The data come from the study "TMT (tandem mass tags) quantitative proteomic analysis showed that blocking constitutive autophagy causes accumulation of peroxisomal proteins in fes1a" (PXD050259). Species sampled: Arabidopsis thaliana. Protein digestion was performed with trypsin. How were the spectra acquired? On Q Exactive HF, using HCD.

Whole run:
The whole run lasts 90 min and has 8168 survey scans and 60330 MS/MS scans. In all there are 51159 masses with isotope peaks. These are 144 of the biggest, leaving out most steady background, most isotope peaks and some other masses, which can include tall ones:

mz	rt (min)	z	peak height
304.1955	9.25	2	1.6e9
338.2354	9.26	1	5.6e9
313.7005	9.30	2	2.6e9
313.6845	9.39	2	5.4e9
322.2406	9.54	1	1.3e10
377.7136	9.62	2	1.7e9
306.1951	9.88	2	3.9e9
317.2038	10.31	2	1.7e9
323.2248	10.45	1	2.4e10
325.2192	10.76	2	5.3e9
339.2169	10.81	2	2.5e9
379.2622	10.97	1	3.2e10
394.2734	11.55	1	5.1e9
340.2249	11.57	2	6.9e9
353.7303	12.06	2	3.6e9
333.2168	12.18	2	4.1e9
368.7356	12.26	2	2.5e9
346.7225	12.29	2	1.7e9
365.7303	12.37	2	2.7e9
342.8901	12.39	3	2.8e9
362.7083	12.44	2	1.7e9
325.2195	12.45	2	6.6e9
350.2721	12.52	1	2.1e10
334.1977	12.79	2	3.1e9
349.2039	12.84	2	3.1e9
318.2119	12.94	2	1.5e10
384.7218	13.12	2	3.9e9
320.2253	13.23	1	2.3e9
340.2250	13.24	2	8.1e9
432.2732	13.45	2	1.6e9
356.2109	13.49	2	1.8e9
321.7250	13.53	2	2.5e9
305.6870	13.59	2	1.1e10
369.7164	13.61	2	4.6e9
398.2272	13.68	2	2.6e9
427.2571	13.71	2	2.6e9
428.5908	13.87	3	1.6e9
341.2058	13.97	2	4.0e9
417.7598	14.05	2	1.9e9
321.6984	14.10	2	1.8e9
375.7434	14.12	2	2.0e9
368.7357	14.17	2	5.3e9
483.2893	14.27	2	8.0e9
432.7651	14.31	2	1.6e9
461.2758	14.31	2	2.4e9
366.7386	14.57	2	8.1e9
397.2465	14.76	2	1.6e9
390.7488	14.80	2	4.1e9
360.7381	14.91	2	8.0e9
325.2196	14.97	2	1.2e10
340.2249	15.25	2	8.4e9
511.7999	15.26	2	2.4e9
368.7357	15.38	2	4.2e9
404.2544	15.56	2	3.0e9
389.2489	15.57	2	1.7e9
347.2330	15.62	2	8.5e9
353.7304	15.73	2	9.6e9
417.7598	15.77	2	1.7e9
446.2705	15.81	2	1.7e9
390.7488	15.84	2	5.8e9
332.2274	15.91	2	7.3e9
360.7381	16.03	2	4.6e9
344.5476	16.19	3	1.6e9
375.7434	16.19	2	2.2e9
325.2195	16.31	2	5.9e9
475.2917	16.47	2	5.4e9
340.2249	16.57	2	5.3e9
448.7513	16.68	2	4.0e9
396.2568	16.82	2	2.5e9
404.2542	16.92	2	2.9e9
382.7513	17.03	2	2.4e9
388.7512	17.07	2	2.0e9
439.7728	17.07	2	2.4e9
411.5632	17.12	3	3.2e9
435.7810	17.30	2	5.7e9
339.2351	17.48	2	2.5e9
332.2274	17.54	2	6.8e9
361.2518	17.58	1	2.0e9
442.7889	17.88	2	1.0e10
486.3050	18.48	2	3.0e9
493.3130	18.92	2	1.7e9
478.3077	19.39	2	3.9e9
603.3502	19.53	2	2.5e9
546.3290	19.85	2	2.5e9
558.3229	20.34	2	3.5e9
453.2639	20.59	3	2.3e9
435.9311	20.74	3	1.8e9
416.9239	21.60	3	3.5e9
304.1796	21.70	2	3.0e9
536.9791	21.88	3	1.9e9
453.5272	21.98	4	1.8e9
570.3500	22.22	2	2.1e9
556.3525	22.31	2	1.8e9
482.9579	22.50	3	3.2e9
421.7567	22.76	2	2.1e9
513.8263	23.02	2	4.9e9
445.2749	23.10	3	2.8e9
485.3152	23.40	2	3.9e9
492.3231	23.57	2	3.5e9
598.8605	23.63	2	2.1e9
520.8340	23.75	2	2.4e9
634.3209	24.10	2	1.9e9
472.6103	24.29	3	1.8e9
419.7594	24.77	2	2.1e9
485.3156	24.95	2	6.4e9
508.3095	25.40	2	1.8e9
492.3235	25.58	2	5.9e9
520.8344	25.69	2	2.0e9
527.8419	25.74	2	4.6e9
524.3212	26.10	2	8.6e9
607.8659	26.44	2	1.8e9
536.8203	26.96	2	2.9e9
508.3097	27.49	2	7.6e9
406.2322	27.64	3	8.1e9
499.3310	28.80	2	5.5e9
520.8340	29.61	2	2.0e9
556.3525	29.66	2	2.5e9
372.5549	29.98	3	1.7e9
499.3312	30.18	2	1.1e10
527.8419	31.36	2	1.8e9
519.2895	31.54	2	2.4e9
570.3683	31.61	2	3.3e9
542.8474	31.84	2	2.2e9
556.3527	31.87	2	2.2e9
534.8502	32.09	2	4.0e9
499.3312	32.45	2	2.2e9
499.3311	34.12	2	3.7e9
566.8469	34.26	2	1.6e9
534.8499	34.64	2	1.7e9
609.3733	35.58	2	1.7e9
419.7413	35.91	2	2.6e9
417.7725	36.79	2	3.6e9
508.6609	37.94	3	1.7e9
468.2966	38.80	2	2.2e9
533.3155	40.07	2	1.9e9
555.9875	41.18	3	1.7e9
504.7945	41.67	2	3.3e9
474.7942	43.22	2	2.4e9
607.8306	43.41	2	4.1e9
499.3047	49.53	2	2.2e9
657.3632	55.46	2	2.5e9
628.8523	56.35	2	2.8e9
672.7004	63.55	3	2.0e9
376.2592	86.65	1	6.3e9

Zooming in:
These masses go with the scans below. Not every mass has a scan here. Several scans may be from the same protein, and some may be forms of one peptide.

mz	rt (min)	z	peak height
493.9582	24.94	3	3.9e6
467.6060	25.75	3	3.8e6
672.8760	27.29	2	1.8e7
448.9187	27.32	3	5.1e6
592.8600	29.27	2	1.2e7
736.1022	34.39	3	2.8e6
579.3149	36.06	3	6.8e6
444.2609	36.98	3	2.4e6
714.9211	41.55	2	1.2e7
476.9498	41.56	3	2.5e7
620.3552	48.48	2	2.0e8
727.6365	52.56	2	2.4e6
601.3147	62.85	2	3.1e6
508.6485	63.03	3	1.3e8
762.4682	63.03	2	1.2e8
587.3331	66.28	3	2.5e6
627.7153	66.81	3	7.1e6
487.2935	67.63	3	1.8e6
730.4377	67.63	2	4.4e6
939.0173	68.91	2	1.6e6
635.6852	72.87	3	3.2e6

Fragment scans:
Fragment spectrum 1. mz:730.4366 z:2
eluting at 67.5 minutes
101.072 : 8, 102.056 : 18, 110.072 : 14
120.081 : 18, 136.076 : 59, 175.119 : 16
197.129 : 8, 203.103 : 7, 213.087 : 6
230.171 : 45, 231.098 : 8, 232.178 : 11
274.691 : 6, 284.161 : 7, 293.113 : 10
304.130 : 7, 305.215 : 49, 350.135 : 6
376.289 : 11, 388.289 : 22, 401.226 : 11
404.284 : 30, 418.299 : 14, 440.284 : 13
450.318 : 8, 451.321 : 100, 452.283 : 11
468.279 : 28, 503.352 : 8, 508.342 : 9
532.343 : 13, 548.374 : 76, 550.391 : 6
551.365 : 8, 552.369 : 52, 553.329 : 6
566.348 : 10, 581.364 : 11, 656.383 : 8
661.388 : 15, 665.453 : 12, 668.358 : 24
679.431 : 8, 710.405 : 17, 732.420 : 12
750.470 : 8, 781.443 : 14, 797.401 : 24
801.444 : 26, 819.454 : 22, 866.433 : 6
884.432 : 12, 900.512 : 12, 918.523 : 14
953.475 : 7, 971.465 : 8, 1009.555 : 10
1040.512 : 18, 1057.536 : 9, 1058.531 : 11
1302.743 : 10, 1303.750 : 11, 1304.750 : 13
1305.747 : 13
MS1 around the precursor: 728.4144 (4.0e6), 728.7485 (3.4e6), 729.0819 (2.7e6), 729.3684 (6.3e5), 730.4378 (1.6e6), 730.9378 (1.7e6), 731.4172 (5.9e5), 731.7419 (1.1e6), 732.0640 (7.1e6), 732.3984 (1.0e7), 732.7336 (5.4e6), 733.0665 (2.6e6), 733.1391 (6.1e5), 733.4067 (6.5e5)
Candidates, best first:
* (tmtpro)-YLEALDK(tmtpro)	98%
Source protein: Topless-related protein 4 (TPR4, Q27GK7) (or a close relative)
Matched peaks: 102.056 is imm(E), 136.076 is imm(Y), 305.215 is tag ion, 440.284 is a1, 451.321 is y1, 468.279 is b1, 566.348 is y2, 581.364 is b2, 679.431 is y3, 710.405 is b3, 750.470 is y4, 781.443 is b4, 1009.555 is b6

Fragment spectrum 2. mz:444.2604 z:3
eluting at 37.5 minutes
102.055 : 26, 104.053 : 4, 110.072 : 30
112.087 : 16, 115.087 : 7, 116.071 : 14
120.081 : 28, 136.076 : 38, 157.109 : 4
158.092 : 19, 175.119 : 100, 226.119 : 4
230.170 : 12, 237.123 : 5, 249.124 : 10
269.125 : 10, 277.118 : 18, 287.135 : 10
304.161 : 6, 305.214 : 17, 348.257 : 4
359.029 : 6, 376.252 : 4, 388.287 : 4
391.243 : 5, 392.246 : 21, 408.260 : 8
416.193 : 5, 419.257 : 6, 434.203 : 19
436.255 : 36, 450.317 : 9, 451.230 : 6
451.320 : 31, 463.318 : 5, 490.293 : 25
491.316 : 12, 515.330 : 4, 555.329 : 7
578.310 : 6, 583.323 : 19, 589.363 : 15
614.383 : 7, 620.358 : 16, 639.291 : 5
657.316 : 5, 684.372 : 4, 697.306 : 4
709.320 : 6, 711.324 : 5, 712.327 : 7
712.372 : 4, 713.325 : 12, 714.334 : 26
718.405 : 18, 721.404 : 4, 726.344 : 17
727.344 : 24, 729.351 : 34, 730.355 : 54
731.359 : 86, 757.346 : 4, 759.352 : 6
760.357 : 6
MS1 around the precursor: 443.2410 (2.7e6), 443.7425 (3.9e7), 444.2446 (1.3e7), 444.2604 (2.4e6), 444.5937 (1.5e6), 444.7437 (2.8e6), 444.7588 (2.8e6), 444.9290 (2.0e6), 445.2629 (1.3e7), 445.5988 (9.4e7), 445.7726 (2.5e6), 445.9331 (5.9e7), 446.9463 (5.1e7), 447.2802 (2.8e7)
Candidates, best first: none found

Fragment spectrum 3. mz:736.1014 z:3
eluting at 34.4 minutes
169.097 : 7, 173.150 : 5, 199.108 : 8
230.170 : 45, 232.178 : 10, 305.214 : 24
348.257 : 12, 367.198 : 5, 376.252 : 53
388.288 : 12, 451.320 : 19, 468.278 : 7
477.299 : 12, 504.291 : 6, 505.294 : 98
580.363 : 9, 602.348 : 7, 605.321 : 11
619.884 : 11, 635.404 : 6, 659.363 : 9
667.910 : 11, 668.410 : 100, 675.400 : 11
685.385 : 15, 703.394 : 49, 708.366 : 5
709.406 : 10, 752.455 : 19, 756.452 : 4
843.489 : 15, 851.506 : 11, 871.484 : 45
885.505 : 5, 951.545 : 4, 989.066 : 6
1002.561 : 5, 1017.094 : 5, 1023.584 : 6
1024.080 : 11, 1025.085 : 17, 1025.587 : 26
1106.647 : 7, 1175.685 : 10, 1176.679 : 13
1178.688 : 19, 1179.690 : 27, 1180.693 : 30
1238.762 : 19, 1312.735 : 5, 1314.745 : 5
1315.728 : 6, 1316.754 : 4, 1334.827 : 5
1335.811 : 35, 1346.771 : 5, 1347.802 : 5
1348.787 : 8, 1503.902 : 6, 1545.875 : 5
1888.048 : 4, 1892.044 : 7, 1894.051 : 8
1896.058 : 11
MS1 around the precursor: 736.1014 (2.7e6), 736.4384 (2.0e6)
Candidates, best first:
* (tmtpro)-AEPTPAPPK(tmtpro)EEK(tmtpro)	99%
Source protein: Dihydrolipoyllysine-residue acetyltransferase component 3 of pyruvate dehydrogenase complex, mitochondrial (At1g54220, Q5M729)
Matched peaks: 169.097 is internal-PA, 199.108 is internal-PT, 305.214 is tag ion, 348.257 is a1, 367.198 is internal-PTPA, 376.252 is b1, 451.320 is y1, 477.299 is a2, 505.294 is b2, 580.363 is y2, 602.348 is b3, 619.884 is y5 2+, 668.410 is y6 2+, 675.400 is a4, 685.385 is b4-H2O, 703.394 is b4, 709.406 is y3, 752.455 is y8 2+, 756.452 is internal-PPK(tmtpro)E, 843.489 is a6, 851.506 is y10 2+, 871.484 is b6, 885.505 is internal-PPK(tmtpro)EE, 1238.762 is y5, 1335.811 is y6, 1503.902 is y8

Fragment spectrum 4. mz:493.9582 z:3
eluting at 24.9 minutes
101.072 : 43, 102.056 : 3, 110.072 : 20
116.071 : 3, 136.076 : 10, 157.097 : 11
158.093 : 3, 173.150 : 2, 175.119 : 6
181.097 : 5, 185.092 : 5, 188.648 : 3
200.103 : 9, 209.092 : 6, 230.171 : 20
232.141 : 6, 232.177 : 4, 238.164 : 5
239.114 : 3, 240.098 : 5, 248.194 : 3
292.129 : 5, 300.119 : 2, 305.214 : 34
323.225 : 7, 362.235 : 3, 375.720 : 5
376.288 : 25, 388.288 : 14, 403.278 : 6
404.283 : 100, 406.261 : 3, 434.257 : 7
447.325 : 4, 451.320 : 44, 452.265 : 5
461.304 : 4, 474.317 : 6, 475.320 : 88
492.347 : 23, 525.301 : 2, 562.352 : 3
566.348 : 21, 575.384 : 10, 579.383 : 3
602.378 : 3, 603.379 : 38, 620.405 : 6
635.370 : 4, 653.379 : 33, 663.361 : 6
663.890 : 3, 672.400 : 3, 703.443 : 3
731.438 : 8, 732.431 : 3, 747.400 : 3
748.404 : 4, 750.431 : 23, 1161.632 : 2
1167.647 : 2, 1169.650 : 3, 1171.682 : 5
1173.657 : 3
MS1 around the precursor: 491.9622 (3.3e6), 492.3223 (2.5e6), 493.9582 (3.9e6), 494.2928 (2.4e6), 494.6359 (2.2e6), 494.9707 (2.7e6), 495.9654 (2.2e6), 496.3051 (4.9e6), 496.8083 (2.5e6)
Candidates, best first: none found

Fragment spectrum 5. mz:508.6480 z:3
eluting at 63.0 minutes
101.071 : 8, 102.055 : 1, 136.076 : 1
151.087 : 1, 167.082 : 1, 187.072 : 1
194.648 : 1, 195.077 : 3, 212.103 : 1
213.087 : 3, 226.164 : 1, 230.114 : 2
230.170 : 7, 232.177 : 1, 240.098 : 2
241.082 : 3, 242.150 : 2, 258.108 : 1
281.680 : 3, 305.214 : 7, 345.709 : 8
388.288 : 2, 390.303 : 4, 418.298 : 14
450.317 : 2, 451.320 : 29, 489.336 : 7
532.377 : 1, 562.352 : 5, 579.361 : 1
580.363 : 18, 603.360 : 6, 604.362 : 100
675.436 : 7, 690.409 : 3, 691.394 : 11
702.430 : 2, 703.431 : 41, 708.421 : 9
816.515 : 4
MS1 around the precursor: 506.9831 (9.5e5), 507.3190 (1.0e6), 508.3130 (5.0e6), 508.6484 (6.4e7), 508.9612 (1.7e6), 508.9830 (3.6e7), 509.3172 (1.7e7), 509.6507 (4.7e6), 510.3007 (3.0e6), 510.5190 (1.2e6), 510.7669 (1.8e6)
Candidates, best first:
* (tmtpro)-IADVIQEK(tmtpro)	99%
Source protein: Aspartate aminotransferase, chloroplastic (ASP5, P46248)
Matched peaks: 101.071 is imm(Q), 102.055 is imm(E), 187.072 is internal-AD, 226.164 is y1 2+, 230.114 is internal-QE-CO, 240.098 is internal-QE-H2O, 242.150 is internal-IQ, 258.108 is internal-QE, 281.680 is y2-H2O 2+, 305.214 is tag ion, 345.709 is y3-H2O 2+, 390.303 is a1, 418.298 is b1, 451.320 is y1, 489.336 is b2, 562.352 is y2-H2O, 580.363 is y2, 604.362 is b3, 675.436 is a4, 690.409 is y3-H2O, 691.394 is y3-NH3, 703.431 is b4, 708.421 is y3, 816.515 is b5

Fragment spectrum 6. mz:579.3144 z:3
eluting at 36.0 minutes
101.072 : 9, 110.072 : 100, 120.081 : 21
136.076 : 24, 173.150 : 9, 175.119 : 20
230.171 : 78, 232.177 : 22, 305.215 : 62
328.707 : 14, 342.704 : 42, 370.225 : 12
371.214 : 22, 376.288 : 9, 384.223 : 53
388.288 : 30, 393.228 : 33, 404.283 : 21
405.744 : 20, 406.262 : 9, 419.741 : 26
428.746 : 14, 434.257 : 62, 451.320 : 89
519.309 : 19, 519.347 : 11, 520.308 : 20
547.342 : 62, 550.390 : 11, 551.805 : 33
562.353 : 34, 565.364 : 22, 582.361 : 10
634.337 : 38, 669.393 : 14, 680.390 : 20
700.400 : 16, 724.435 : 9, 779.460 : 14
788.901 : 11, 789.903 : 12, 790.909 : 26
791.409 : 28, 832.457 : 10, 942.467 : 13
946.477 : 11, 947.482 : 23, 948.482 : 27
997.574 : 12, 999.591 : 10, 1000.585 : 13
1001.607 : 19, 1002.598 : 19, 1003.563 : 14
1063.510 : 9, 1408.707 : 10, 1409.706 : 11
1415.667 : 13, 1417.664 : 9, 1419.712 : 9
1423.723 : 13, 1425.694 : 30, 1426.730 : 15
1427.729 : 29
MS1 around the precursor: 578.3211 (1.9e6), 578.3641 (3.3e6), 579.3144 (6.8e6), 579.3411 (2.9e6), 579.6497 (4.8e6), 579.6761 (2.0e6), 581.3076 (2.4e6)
Candidates, best first:
* (tmtpro)-VDDNRYSMK(tmtpro)	99%
Source protein: Topless-related protein 4 (TPR4, Q27GK7) (or a close relative)
Matched peaks: 136.076 is imm(Y), 305.215 is tag ion, 376.288 is a1, 404.283 is b1, 451.320 is y1, 519.309 is b2, 551.805 is y6 2+, 582.361 is y2, 634.337 is b3, 669.393 is y3, 832.457 is y4

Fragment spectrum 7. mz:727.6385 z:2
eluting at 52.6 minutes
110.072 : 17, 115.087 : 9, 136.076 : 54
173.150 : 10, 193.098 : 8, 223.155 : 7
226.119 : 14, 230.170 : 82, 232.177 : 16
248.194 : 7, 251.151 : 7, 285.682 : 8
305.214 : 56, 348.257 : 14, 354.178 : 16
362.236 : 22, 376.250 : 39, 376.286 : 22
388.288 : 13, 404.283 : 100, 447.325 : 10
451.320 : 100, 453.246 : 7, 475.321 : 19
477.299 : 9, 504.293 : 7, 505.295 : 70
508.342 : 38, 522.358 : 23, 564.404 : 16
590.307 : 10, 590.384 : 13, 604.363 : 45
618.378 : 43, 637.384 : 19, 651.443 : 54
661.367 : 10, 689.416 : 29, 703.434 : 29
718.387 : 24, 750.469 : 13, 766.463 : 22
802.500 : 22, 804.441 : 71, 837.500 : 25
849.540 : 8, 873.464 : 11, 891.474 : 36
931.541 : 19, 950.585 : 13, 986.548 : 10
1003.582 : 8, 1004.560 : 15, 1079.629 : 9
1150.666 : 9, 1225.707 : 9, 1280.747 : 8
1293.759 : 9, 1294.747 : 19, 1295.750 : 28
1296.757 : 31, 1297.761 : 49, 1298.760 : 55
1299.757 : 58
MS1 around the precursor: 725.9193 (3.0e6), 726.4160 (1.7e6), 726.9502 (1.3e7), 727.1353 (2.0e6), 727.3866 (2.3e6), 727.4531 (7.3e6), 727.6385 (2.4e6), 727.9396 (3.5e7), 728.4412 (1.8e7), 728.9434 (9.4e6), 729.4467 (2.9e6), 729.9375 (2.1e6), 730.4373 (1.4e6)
Candidates, best first: unknown
Part of the spectrum fits: (tmtpro)-AEIADSIK(tmtpro), charge 2, m/z 727.94; its peaks: 451.320 is y1, 505.295 is b2, 564.404 is y2, 618.378 is b3, 689.416 is b4, 766.463 is y4, 804.441 is b5, 837.500 is y5, 891.474 is b6, 950.585 is y6, 1004.560 is b7, 1079.629 is y7

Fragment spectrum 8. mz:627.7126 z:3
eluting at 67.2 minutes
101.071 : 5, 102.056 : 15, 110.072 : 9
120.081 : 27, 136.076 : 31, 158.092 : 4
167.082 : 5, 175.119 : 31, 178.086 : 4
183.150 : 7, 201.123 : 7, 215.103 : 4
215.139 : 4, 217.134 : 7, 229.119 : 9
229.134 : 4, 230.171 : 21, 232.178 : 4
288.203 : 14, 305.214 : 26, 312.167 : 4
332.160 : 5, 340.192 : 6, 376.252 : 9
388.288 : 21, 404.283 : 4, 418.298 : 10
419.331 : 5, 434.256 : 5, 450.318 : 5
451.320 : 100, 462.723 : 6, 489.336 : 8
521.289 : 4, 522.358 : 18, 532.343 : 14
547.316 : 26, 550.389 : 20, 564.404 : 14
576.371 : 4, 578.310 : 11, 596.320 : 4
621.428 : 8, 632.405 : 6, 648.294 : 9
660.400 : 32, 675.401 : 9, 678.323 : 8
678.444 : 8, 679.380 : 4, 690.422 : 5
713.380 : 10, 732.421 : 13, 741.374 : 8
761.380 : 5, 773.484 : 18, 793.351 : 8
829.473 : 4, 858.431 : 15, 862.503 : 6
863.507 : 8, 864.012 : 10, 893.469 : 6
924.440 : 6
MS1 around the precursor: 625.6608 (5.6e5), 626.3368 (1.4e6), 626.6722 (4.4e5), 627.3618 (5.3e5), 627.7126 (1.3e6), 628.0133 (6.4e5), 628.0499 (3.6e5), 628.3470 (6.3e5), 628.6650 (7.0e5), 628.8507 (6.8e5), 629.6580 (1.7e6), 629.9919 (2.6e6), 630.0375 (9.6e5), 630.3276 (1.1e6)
Candidates, best first: none found

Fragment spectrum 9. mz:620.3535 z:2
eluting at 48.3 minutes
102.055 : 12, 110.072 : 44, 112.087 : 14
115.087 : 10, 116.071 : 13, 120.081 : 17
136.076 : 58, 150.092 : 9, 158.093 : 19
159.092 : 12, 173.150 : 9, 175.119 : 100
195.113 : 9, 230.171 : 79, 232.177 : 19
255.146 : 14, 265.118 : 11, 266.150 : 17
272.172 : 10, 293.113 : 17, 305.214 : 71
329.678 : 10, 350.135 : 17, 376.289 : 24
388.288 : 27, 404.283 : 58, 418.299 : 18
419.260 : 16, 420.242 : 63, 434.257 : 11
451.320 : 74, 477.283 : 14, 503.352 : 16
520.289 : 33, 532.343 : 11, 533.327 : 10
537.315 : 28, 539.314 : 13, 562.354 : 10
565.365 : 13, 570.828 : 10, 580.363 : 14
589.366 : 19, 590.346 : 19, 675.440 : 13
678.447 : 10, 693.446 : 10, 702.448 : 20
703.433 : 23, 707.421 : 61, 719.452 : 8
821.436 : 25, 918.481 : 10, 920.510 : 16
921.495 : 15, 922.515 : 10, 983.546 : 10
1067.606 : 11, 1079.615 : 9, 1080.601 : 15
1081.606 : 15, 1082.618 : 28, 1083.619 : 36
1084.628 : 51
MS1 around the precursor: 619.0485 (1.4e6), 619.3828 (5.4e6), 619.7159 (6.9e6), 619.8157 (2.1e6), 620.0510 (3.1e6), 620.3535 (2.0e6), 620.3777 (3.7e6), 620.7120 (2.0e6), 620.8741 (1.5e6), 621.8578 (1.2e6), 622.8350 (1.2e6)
Candidates, best first:
* (tmtpro)-NLGLYAER	98%
Source protein: Aspartate aminotransferase, chloroplastic (ASP5, P46248)
Matched peaks: 102.055 is imm(E), 112.087 is imm(R-NH3), 136.076 is imm(Y), 158.093 is y1-NH3, 175.119 is y1, 305.214 is tag ion, 419.260 is b1, 532.343 is b2, 589.366 is b3, 702.448 is b4

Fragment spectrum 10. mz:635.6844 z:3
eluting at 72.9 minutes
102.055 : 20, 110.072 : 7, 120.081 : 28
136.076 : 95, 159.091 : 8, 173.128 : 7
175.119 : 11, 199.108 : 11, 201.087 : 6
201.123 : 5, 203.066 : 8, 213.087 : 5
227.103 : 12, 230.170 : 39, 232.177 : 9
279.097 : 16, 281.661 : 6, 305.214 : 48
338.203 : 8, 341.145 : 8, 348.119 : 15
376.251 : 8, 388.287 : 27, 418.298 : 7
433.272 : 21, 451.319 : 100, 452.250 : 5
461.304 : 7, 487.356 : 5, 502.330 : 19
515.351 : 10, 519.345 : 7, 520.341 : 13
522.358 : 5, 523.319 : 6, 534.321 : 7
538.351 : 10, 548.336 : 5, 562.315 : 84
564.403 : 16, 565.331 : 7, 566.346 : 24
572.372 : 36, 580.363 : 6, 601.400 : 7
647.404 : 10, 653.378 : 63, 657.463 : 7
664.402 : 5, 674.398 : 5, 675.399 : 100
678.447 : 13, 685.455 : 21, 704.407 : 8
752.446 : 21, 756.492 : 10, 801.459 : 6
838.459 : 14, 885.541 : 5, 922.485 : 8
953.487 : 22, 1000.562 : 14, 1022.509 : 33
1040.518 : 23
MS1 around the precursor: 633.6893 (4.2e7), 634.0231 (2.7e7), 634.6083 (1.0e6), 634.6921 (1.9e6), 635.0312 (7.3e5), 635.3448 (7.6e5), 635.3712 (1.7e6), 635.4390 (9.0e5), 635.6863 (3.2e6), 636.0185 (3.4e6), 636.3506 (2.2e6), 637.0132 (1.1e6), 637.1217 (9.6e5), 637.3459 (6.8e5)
Candidates, best first:
* (tmtpro)-QELYDSLVSK(tmtpro)D	99%
Source protein: Aspartate aminotransferase, chloroplastic (ASP5, P46248)
Matched peaks: 102.055 is imm(E), 136.076 is imm(Y), 173.128 is internal-SL-CO, 201.123 is internal-SL, 203.066 is internal-DS, 279.097 is internal-YD, 305.214 is tag ion, 433.272 is b1, 502.330 is internal-SK(tmtpro)-H2O, 520.341 is internal-SK(tmtpro), 534.321 is a2, 548.336 is y2-H2O, 562.315 is b2, 566.346 is y2, 647.404 is a3, 653.378 is y3, 675.399 is b3, 752.446 is y4, 838.459 is b4, 953.487 is b5, 1022.509 is b6-H2O, 1040.518 is b6

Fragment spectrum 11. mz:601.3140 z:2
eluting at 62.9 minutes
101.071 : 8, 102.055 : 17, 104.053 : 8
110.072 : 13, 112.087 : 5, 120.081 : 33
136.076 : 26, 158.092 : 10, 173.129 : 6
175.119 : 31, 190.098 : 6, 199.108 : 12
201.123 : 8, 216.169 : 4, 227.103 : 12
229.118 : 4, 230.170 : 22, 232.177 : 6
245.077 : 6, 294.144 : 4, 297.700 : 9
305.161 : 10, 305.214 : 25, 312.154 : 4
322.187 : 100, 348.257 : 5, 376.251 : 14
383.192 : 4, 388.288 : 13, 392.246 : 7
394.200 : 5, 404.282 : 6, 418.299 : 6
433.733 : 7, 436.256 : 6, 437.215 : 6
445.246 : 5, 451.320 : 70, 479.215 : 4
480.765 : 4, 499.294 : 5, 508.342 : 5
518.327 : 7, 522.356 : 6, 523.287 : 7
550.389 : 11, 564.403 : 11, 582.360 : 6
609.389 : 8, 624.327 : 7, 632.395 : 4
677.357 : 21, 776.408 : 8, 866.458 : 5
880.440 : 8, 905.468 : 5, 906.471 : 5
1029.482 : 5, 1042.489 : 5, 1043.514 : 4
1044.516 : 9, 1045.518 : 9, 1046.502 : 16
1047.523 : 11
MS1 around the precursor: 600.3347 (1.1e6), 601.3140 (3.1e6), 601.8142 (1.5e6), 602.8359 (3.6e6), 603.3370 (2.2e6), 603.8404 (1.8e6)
Candidates, best first:
* (tmtpro)-MSLEDFR	55%
Source protein: Probable inactive ATP-dependent zinc metalloprotease FTSHI 1, chloroplastic (FTSHI1, O22993), if the peptide is right
Matched peaks: 102.055 is imm(E), 104.053 is imm(M), 112.087 is imm(R-NH3), 120.081 is imm(F), 158.092 is y1-NH3, 175.119 is y1, 305.161 is y2-NH3, 305.214 is tag ion, 322.187 is y2, 436.256 is b1, 437.215 is y3, 523.287 is b2, 880.440 is b5

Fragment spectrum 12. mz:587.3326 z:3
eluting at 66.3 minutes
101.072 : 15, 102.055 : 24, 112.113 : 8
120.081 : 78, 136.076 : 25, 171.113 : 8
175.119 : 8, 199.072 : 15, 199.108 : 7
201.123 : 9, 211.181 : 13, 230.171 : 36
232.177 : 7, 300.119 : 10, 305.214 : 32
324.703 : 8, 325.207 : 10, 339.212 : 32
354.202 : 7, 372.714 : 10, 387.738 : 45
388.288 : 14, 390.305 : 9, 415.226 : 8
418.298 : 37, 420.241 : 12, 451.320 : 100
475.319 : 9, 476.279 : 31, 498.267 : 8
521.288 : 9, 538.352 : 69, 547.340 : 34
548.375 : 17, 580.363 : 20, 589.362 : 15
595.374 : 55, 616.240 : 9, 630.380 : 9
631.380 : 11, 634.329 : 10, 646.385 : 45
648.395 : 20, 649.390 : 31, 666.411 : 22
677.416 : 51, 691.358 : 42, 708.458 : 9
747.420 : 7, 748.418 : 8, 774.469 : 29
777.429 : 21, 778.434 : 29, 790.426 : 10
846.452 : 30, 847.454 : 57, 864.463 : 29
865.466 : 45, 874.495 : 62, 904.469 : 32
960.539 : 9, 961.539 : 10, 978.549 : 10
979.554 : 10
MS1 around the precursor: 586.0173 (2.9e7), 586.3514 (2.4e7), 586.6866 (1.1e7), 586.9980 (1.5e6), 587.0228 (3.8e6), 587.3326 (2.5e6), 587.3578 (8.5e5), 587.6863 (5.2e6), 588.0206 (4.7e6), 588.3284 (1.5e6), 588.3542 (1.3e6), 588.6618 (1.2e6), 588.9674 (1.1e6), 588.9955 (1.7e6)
Candidates, best first:
* (tmtpro)-DVDGVGGFIGSK(tmtpro) selected as M+1	99%
Source protein: hypothetical protein (At3g09210, A0A654F6U1)
Matched peaks: 120.081 is imm(F), 305.214 is tag ion, 420.241 is b1, 451.320 is y1, 476.279 is y7-H2O 2+, 538.352 is y2, 595.374 is y3, 691.358 is b4, 708.458 is y4, 790.426 is b5, 847.454 is b6, 904.469 is b7

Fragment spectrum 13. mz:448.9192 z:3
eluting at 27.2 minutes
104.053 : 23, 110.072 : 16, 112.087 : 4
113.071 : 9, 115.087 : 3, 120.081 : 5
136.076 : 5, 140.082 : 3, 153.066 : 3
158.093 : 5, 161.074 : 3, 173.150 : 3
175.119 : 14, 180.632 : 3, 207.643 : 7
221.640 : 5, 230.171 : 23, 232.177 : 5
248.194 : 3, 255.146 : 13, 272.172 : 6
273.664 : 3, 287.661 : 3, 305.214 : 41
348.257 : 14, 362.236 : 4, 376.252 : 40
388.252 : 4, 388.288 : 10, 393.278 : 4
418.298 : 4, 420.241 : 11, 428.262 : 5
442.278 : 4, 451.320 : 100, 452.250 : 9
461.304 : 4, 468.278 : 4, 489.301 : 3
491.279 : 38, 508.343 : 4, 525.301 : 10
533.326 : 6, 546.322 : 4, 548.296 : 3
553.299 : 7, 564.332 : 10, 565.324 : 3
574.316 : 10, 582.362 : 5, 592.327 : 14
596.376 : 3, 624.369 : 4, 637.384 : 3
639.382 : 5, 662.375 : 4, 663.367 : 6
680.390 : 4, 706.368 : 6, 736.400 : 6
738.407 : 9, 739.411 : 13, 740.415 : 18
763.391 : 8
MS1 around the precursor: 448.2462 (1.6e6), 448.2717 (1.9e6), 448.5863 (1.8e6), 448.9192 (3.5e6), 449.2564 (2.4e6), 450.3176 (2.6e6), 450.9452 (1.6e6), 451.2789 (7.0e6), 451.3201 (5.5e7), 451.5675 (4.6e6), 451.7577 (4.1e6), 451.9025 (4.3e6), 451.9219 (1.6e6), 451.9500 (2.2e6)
Candidates, best first:
* (tmtpro)-ADTNGMK(tmtpro)	90%
Source protein: Aspartate aminotransferase, chloroplastic (ASP5, P46248)
Matched peaks: 104.053 is imm(M), 305.214 is tag ion, 348.257 is a1, 376.252 is b1, 451.320 is y1, 491.279 is b2, 564.332 is a3, 574.316 is b3-H2O, 582.362 is y2, 592.327 is b3, 639.382 is y3, 706.368 is b4, 736.400 is y4-NH3, 763.391 is b5

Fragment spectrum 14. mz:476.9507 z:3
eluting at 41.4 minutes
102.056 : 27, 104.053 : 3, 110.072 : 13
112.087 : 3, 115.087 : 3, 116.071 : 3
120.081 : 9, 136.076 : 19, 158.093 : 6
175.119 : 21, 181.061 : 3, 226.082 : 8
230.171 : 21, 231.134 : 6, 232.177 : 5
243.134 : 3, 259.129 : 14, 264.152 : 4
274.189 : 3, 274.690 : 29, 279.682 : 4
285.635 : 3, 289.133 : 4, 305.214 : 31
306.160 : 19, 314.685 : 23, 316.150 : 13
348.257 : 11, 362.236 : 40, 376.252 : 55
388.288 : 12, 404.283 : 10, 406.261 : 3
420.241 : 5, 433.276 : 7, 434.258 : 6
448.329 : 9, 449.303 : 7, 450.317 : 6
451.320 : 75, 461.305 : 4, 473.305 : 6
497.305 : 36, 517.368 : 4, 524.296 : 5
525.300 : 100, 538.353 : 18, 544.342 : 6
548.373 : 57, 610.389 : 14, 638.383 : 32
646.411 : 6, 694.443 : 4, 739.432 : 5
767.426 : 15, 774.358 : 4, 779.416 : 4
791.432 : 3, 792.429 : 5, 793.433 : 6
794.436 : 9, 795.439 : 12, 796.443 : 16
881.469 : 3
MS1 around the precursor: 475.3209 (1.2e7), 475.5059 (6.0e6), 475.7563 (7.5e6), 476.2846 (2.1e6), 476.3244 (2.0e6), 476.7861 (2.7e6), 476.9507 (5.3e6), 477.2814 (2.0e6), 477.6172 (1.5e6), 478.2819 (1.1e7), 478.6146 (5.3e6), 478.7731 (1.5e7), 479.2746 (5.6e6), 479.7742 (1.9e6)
Candidates, best first:
* (tmtpro)-GYIENPK(tmtpro)	95%
Source protein: Dihydrolipoyllysine-residue acetyltransferase component 3 of pyruvate dehydrogenase complex, mitochondrial (At1g54220, Q5M729) (or a close relative)
Matched peaks: 102.056 is imm(E), 136.076 is imm(Y), 243.134 is internal-IE, 274.690 is y2 2+, 305.214 is tag ion, 362.236 is b1, 451.320 is y1, 497.305 is a2, 525.300 is b2, 548.373 is y2, 610.389 is a3, 638.383 is b3, 739.432 is a4, 767.426 is b4, 881.469 is b5

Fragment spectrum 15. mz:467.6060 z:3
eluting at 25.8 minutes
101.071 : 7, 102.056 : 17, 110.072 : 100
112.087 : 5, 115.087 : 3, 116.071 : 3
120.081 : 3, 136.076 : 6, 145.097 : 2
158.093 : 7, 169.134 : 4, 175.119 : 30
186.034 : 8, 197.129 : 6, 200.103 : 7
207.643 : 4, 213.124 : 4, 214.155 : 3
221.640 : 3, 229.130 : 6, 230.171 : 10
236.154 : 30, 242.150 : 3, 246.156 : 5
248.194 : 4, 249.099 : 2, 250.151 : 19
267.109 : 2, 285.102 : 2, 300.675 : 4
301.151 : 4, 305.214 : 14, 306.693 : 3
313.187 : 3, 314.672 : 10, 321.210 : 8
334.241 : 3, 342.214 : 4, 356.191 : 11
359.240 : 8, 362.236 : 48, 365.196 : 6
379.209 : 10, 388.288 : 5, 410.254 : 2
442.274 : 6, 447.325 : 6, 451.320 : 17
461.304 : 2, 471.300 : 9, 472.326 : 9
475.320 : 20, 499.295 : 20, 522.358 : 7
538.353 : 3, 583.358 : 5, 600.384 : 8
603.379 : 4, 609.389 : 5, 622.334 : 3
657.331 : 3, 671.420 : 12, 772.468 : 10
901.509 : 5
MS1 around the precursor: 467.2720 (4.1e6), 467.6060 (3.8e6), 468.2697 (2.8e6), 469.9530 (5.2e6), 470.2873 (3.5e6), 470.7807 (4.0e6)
Candidates, best first:
* (tmtpro)-GHETAQILAR selected as M+1	99%
Source protein: hypothetical protein (At3g09210, A0A654F6U1)
Matched peaks: 101.071 is imm(Q), 102.056 is imm(E), 110.072 is imm(H), 112.087 is imm(R-NH3), 158.093 is y1-NH3, 175.119 is y1, 200.103 is internal-AQ, 214.155 is internal-QI-CO, 229.130 is y2-NH3, 242.150 is internal-QI, 246.156 is y2, 249.099 is internal-HE-H2O, 250.151 is b2 2+, 267.109 is internal-HE, 301.151 is internal-TAQ, 305.214 is tag ion, 313.187 is internal-AQI, 314.672 is b3 2+, 334.241 is a1, 342.214 is y3-NH3, 356.191 is b4-H2O 2+, 359.240 is y3, 362.236 is b1, 365.196 is b4 2+, 471.300 is a2, 472.326 is y4, 499.295 is b2, 583.358 is y5-NH3, 600.384 is y5, 671.420 is y6, 772.468 is y7, 901.509 is y8

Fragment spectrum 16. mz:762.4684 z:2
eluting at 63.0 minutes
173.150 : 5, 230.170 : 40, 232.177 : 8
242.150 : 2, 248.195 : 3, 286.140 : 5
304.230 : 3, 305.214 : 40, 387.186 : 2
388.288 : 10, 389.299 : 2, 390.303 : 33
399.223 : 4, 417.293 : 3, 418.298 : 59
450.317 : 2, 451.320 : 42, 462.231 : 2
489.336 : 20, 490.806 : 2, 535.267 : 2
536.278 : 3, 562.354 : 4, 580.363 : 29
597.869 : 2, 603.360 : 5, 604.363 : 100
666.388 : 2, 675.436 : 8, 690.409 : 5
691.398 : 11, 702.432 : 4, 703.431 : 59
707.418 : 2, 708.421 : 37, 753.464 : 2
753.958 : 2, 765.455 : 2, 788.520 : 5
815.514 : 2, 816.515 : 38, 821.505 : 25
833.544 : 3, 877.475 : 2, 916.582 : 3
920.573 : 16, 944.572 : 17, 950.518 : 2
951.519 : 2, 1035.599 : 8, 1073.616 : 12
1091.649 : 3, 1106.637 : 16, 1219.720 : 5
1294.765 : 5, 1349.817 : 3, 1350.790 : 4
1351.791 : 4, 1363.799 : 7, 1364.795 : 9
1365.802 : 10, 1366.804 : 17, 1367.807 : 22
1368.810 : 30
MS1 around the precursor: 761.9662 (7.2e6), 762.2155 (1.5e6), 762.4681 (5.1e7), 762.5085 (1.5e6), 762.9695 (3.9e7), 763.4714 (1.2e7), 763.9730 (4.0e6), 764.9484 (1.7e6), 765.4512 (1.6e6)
Same neutral mass as scan 5, in a different charge state and at about the same time. Recurring here: that scan's b1, b2, b3, b4, b5, y1, y2 and y3.
Candidates, best first:
* (tmtpro)-IADVIQEK(tmtpro)	99%
Source protein: Aspartate aminotransferase, chloroplastic (ASP5, P46248)
Matched peaks: 242.150 is internal-IQ, 286.140 is internal-ADV, 305.214 is tag ion, 390.303 is a1, 399.223 is internal-ADVI, 418.298 is b1, 451.320 is y1, 489.336 is b2, 562.354 is y2-H2O, 580.363 is y2, 604.363 is b3, 675.436 is a4, 690.409 is y3-H2O, 691.398 is y3-NH3, 703.431 is b4, 708.421 is y3, 753.464 is precursor-H2O 2+, 753.958 is precursor-NH3 2+, 788.520 is a5, 816.515 is b5, 821.505 is y4, 916.582 is a6, 920.573 is y5, 944.572 is b6, 1035.599 is y6, 1073.616 is b7, 1106.637 is y7

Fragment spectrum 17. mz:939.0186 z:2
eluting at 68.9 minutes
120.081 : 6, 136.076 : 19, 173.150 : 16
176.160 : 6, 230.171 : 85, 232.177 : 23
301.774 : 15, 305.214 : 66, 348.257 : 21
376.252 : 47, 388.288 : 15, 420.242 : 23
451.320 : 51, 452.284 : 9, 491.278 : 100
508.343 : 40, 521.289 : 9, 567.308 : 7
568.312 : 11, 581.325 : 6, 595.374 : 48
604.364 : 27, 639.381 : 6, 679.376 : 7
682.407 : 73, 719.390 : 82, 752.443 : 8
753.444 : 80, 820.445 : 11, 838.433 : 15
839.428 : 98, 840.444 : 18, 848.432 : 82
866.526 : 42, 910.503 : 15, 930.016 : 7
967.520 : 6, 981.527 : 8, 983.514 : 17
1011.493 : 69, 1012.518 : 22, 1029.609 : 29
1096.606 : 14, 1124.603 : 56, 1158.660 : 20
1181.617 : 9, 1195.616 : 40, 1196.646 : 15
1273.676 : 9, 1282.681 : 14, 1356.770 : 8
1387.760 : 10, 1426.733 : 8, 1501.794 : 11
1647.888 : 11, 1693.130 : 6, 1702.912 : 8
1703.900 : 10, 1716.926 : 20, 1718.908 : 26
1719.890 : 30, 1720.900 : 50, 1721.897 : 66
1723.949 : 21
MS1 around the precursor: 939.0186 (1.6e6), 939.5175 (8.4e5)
Candidates, best first:
* (tmtpro)-ADIDEYLASSGK(tmtpro)	90%
Source protein: Dihydrolipoyllysine-residue acetyltransferase component 3 of pyruvate dehydrogenase complex, mitochondrial (At1g54220, Q5M729)
Matched peaks: 136.076 is imm(Y), 305.214 is tag ion, 348.257 is a1, 376.252 is b1, 451.320 is y1, 491.278 is b2, 508.343 is y2, 595.374 is y3, 604.364 is b3, 682.407 is y4, 719.390 is b4, 753.444 is y5, 848.432 is b5, 866.526 is y6, 1011.493 is b6, 1195.616 is b8

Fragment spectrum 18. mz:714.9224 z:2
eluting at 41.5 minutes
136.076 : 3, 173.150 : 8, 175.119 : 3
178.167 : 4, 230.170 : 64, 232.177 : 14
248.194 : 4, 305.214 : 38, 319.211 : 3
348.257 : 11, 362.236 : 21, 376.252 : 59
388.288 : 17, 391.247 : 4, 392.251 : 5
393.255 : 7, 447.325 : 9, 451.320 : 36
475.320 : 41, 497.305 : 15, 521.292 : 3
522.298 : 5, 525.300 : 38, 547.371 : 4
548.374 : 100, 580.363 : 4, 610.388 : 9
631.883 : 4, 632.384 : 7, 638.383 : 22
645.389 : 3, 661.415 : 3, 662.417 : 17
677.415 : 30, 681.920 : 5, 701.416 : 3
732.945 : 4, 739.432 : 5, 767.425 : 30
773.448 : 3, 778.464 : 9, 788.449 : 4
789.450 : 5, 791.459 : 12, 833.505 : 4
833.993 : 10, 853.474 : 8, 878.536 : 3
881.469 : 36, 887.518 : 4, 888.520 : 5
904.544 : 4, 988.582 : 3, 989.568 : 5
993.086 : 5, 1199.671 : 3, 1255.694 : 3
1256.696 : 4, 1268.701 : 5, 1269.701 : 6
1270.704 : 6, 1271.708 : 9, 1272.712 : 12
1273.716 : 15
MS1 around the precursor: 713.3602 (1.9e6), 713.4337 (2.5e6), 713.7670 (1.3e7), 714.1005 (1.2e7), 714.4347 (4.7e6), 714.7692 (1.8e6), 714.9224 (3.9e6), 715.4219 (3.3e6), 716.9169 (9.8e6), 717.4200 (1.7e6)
The same neutral mass as scan 14, in a different charge state and at about the same time. Shared peaks include that scan's b1, b2, b3, b4, b5, y1 and y2.
Candidates, best first:
* (tmtpro)-GYIENPK(tmtpro)	95%
Source protein: Dihydrolipoyllysine-residue acetyltransferase component 3 of pyruvate dehydrogenase complex, mitochondrial (At1g54220, Q5M729) (or a close relative)
Matched peaks: 136.076 is imm(Y), 305.214 is tag ion, 362.236 is b1, 451.320 is y1, 497.305 is a2, 525.300 is b2, 548.374 is y2, 610.388 is a3, 638.383 is b3, 645.389 is y3-NH3, 662.417 is y3, 739.432 is a4, 767.425 is b4, 773.448 is y4-H2O, 791.459 is y4, 853.474 is a5, 881.469 is b5, 887.518 is y5-NH3, 904.544 is y5

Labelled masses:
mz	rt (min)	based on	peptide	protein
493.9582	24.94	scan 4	unknown	-
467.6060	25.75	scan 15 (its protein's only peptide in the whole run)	(tmtpro)-GHETAQILAR selected as M+1	hypothetical protein (A0A654F6U1) (rests on one peptide)
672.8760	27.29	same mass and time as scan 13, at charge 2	(tmtpro)-ADTNGMK(tmtpro)	ASP5
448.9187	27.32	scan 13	(tmtpro)-ADTNGMK(tmtpro)	ASP5
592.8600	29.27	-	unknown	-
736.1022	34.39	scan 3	(tmtpro)-AEPTPAPPK(tmtpro)EEK(tmtpro)	At1g54220
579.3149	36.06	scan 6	(tmtpro)-VDDNRYSMK(tmtpro)	TPR4 (or a close relative)
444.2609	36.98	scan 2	unknown	-
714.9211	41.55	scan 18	(tmtpro)-GYIENPK(tmtpro)	At1g54220 (or a close relative)
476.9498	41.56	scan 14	(tmtpro)-GYIENPK(tmtpro)	At1g54220 (or a close relative)
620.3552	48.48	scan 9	(tmtpro)-NLGLYAER	ASP5
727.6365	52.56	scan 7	unknown	-
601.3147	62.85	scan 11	(tmtpro)-MSLEDFR (uncertain)	FTSHI1, if the peptide is right
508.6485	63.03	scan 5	(tmtpro)-IADVIQEK(tmtpro)	ASP5
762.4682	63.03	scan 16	(tmtpro)-IADVIQEK(tmtpro)	ASP5
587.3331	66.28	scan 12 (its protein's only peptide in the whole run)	(tmtpro)-DVDGVGGFIGSK(tmtpro) selected as M+1	hypothetical protein (A0A654F6U1) (rests on one peptide)
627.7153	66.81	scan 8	unknown	-
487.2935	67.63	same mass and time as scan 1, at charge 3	(tmtpro)-YLEALDK(tmtpro)	TPR4 (or a close relative)
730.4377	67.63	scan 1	(tmtpro)-YLEALDK(tmtpro)	TPR4 (or a close relative)
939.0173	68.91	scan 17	(tmtpro)-ADIDEYLASSGK(tmtpro)	At1g54220
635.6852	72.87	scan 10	(tmtpro)-QELYDSLVSK(tmtpro)D	ASP5

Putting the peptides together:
- Scans 1 and 6: 2 peptides of Topless-related protein 4 (TPR4, Q27GK7). These scans cover residues 63-71 and 81-87 of its 1135 residues. Each could also come from a close relative.
- Scans 3, 14, 17 and 18: 3 peptides of Dihydrolipoyllysine-residue acetyltransferase component 3 of pyruvate dehydrogenase complex, mitochondrial (At1g54220, Q5M729). These scans cover residues 212-223, 279-290 and 529-535 of its 539 residues. 1 of the peptides could also come from a close relative.
- Scans 5, 9, 10, 13 and 16: 4 peptides of Aspartate aminotransferase, chloroplastic (ASP5, P46248). These scans cover residues 73-79, 248-255, 299-306 and 375-385 of its 453 residues.
- Scans 12 and 15: 2 peptides of hypothetical protein (At3g09210, A0A654F6U1). These scans cover residues 108-117 and 174-185 of its 333 residues.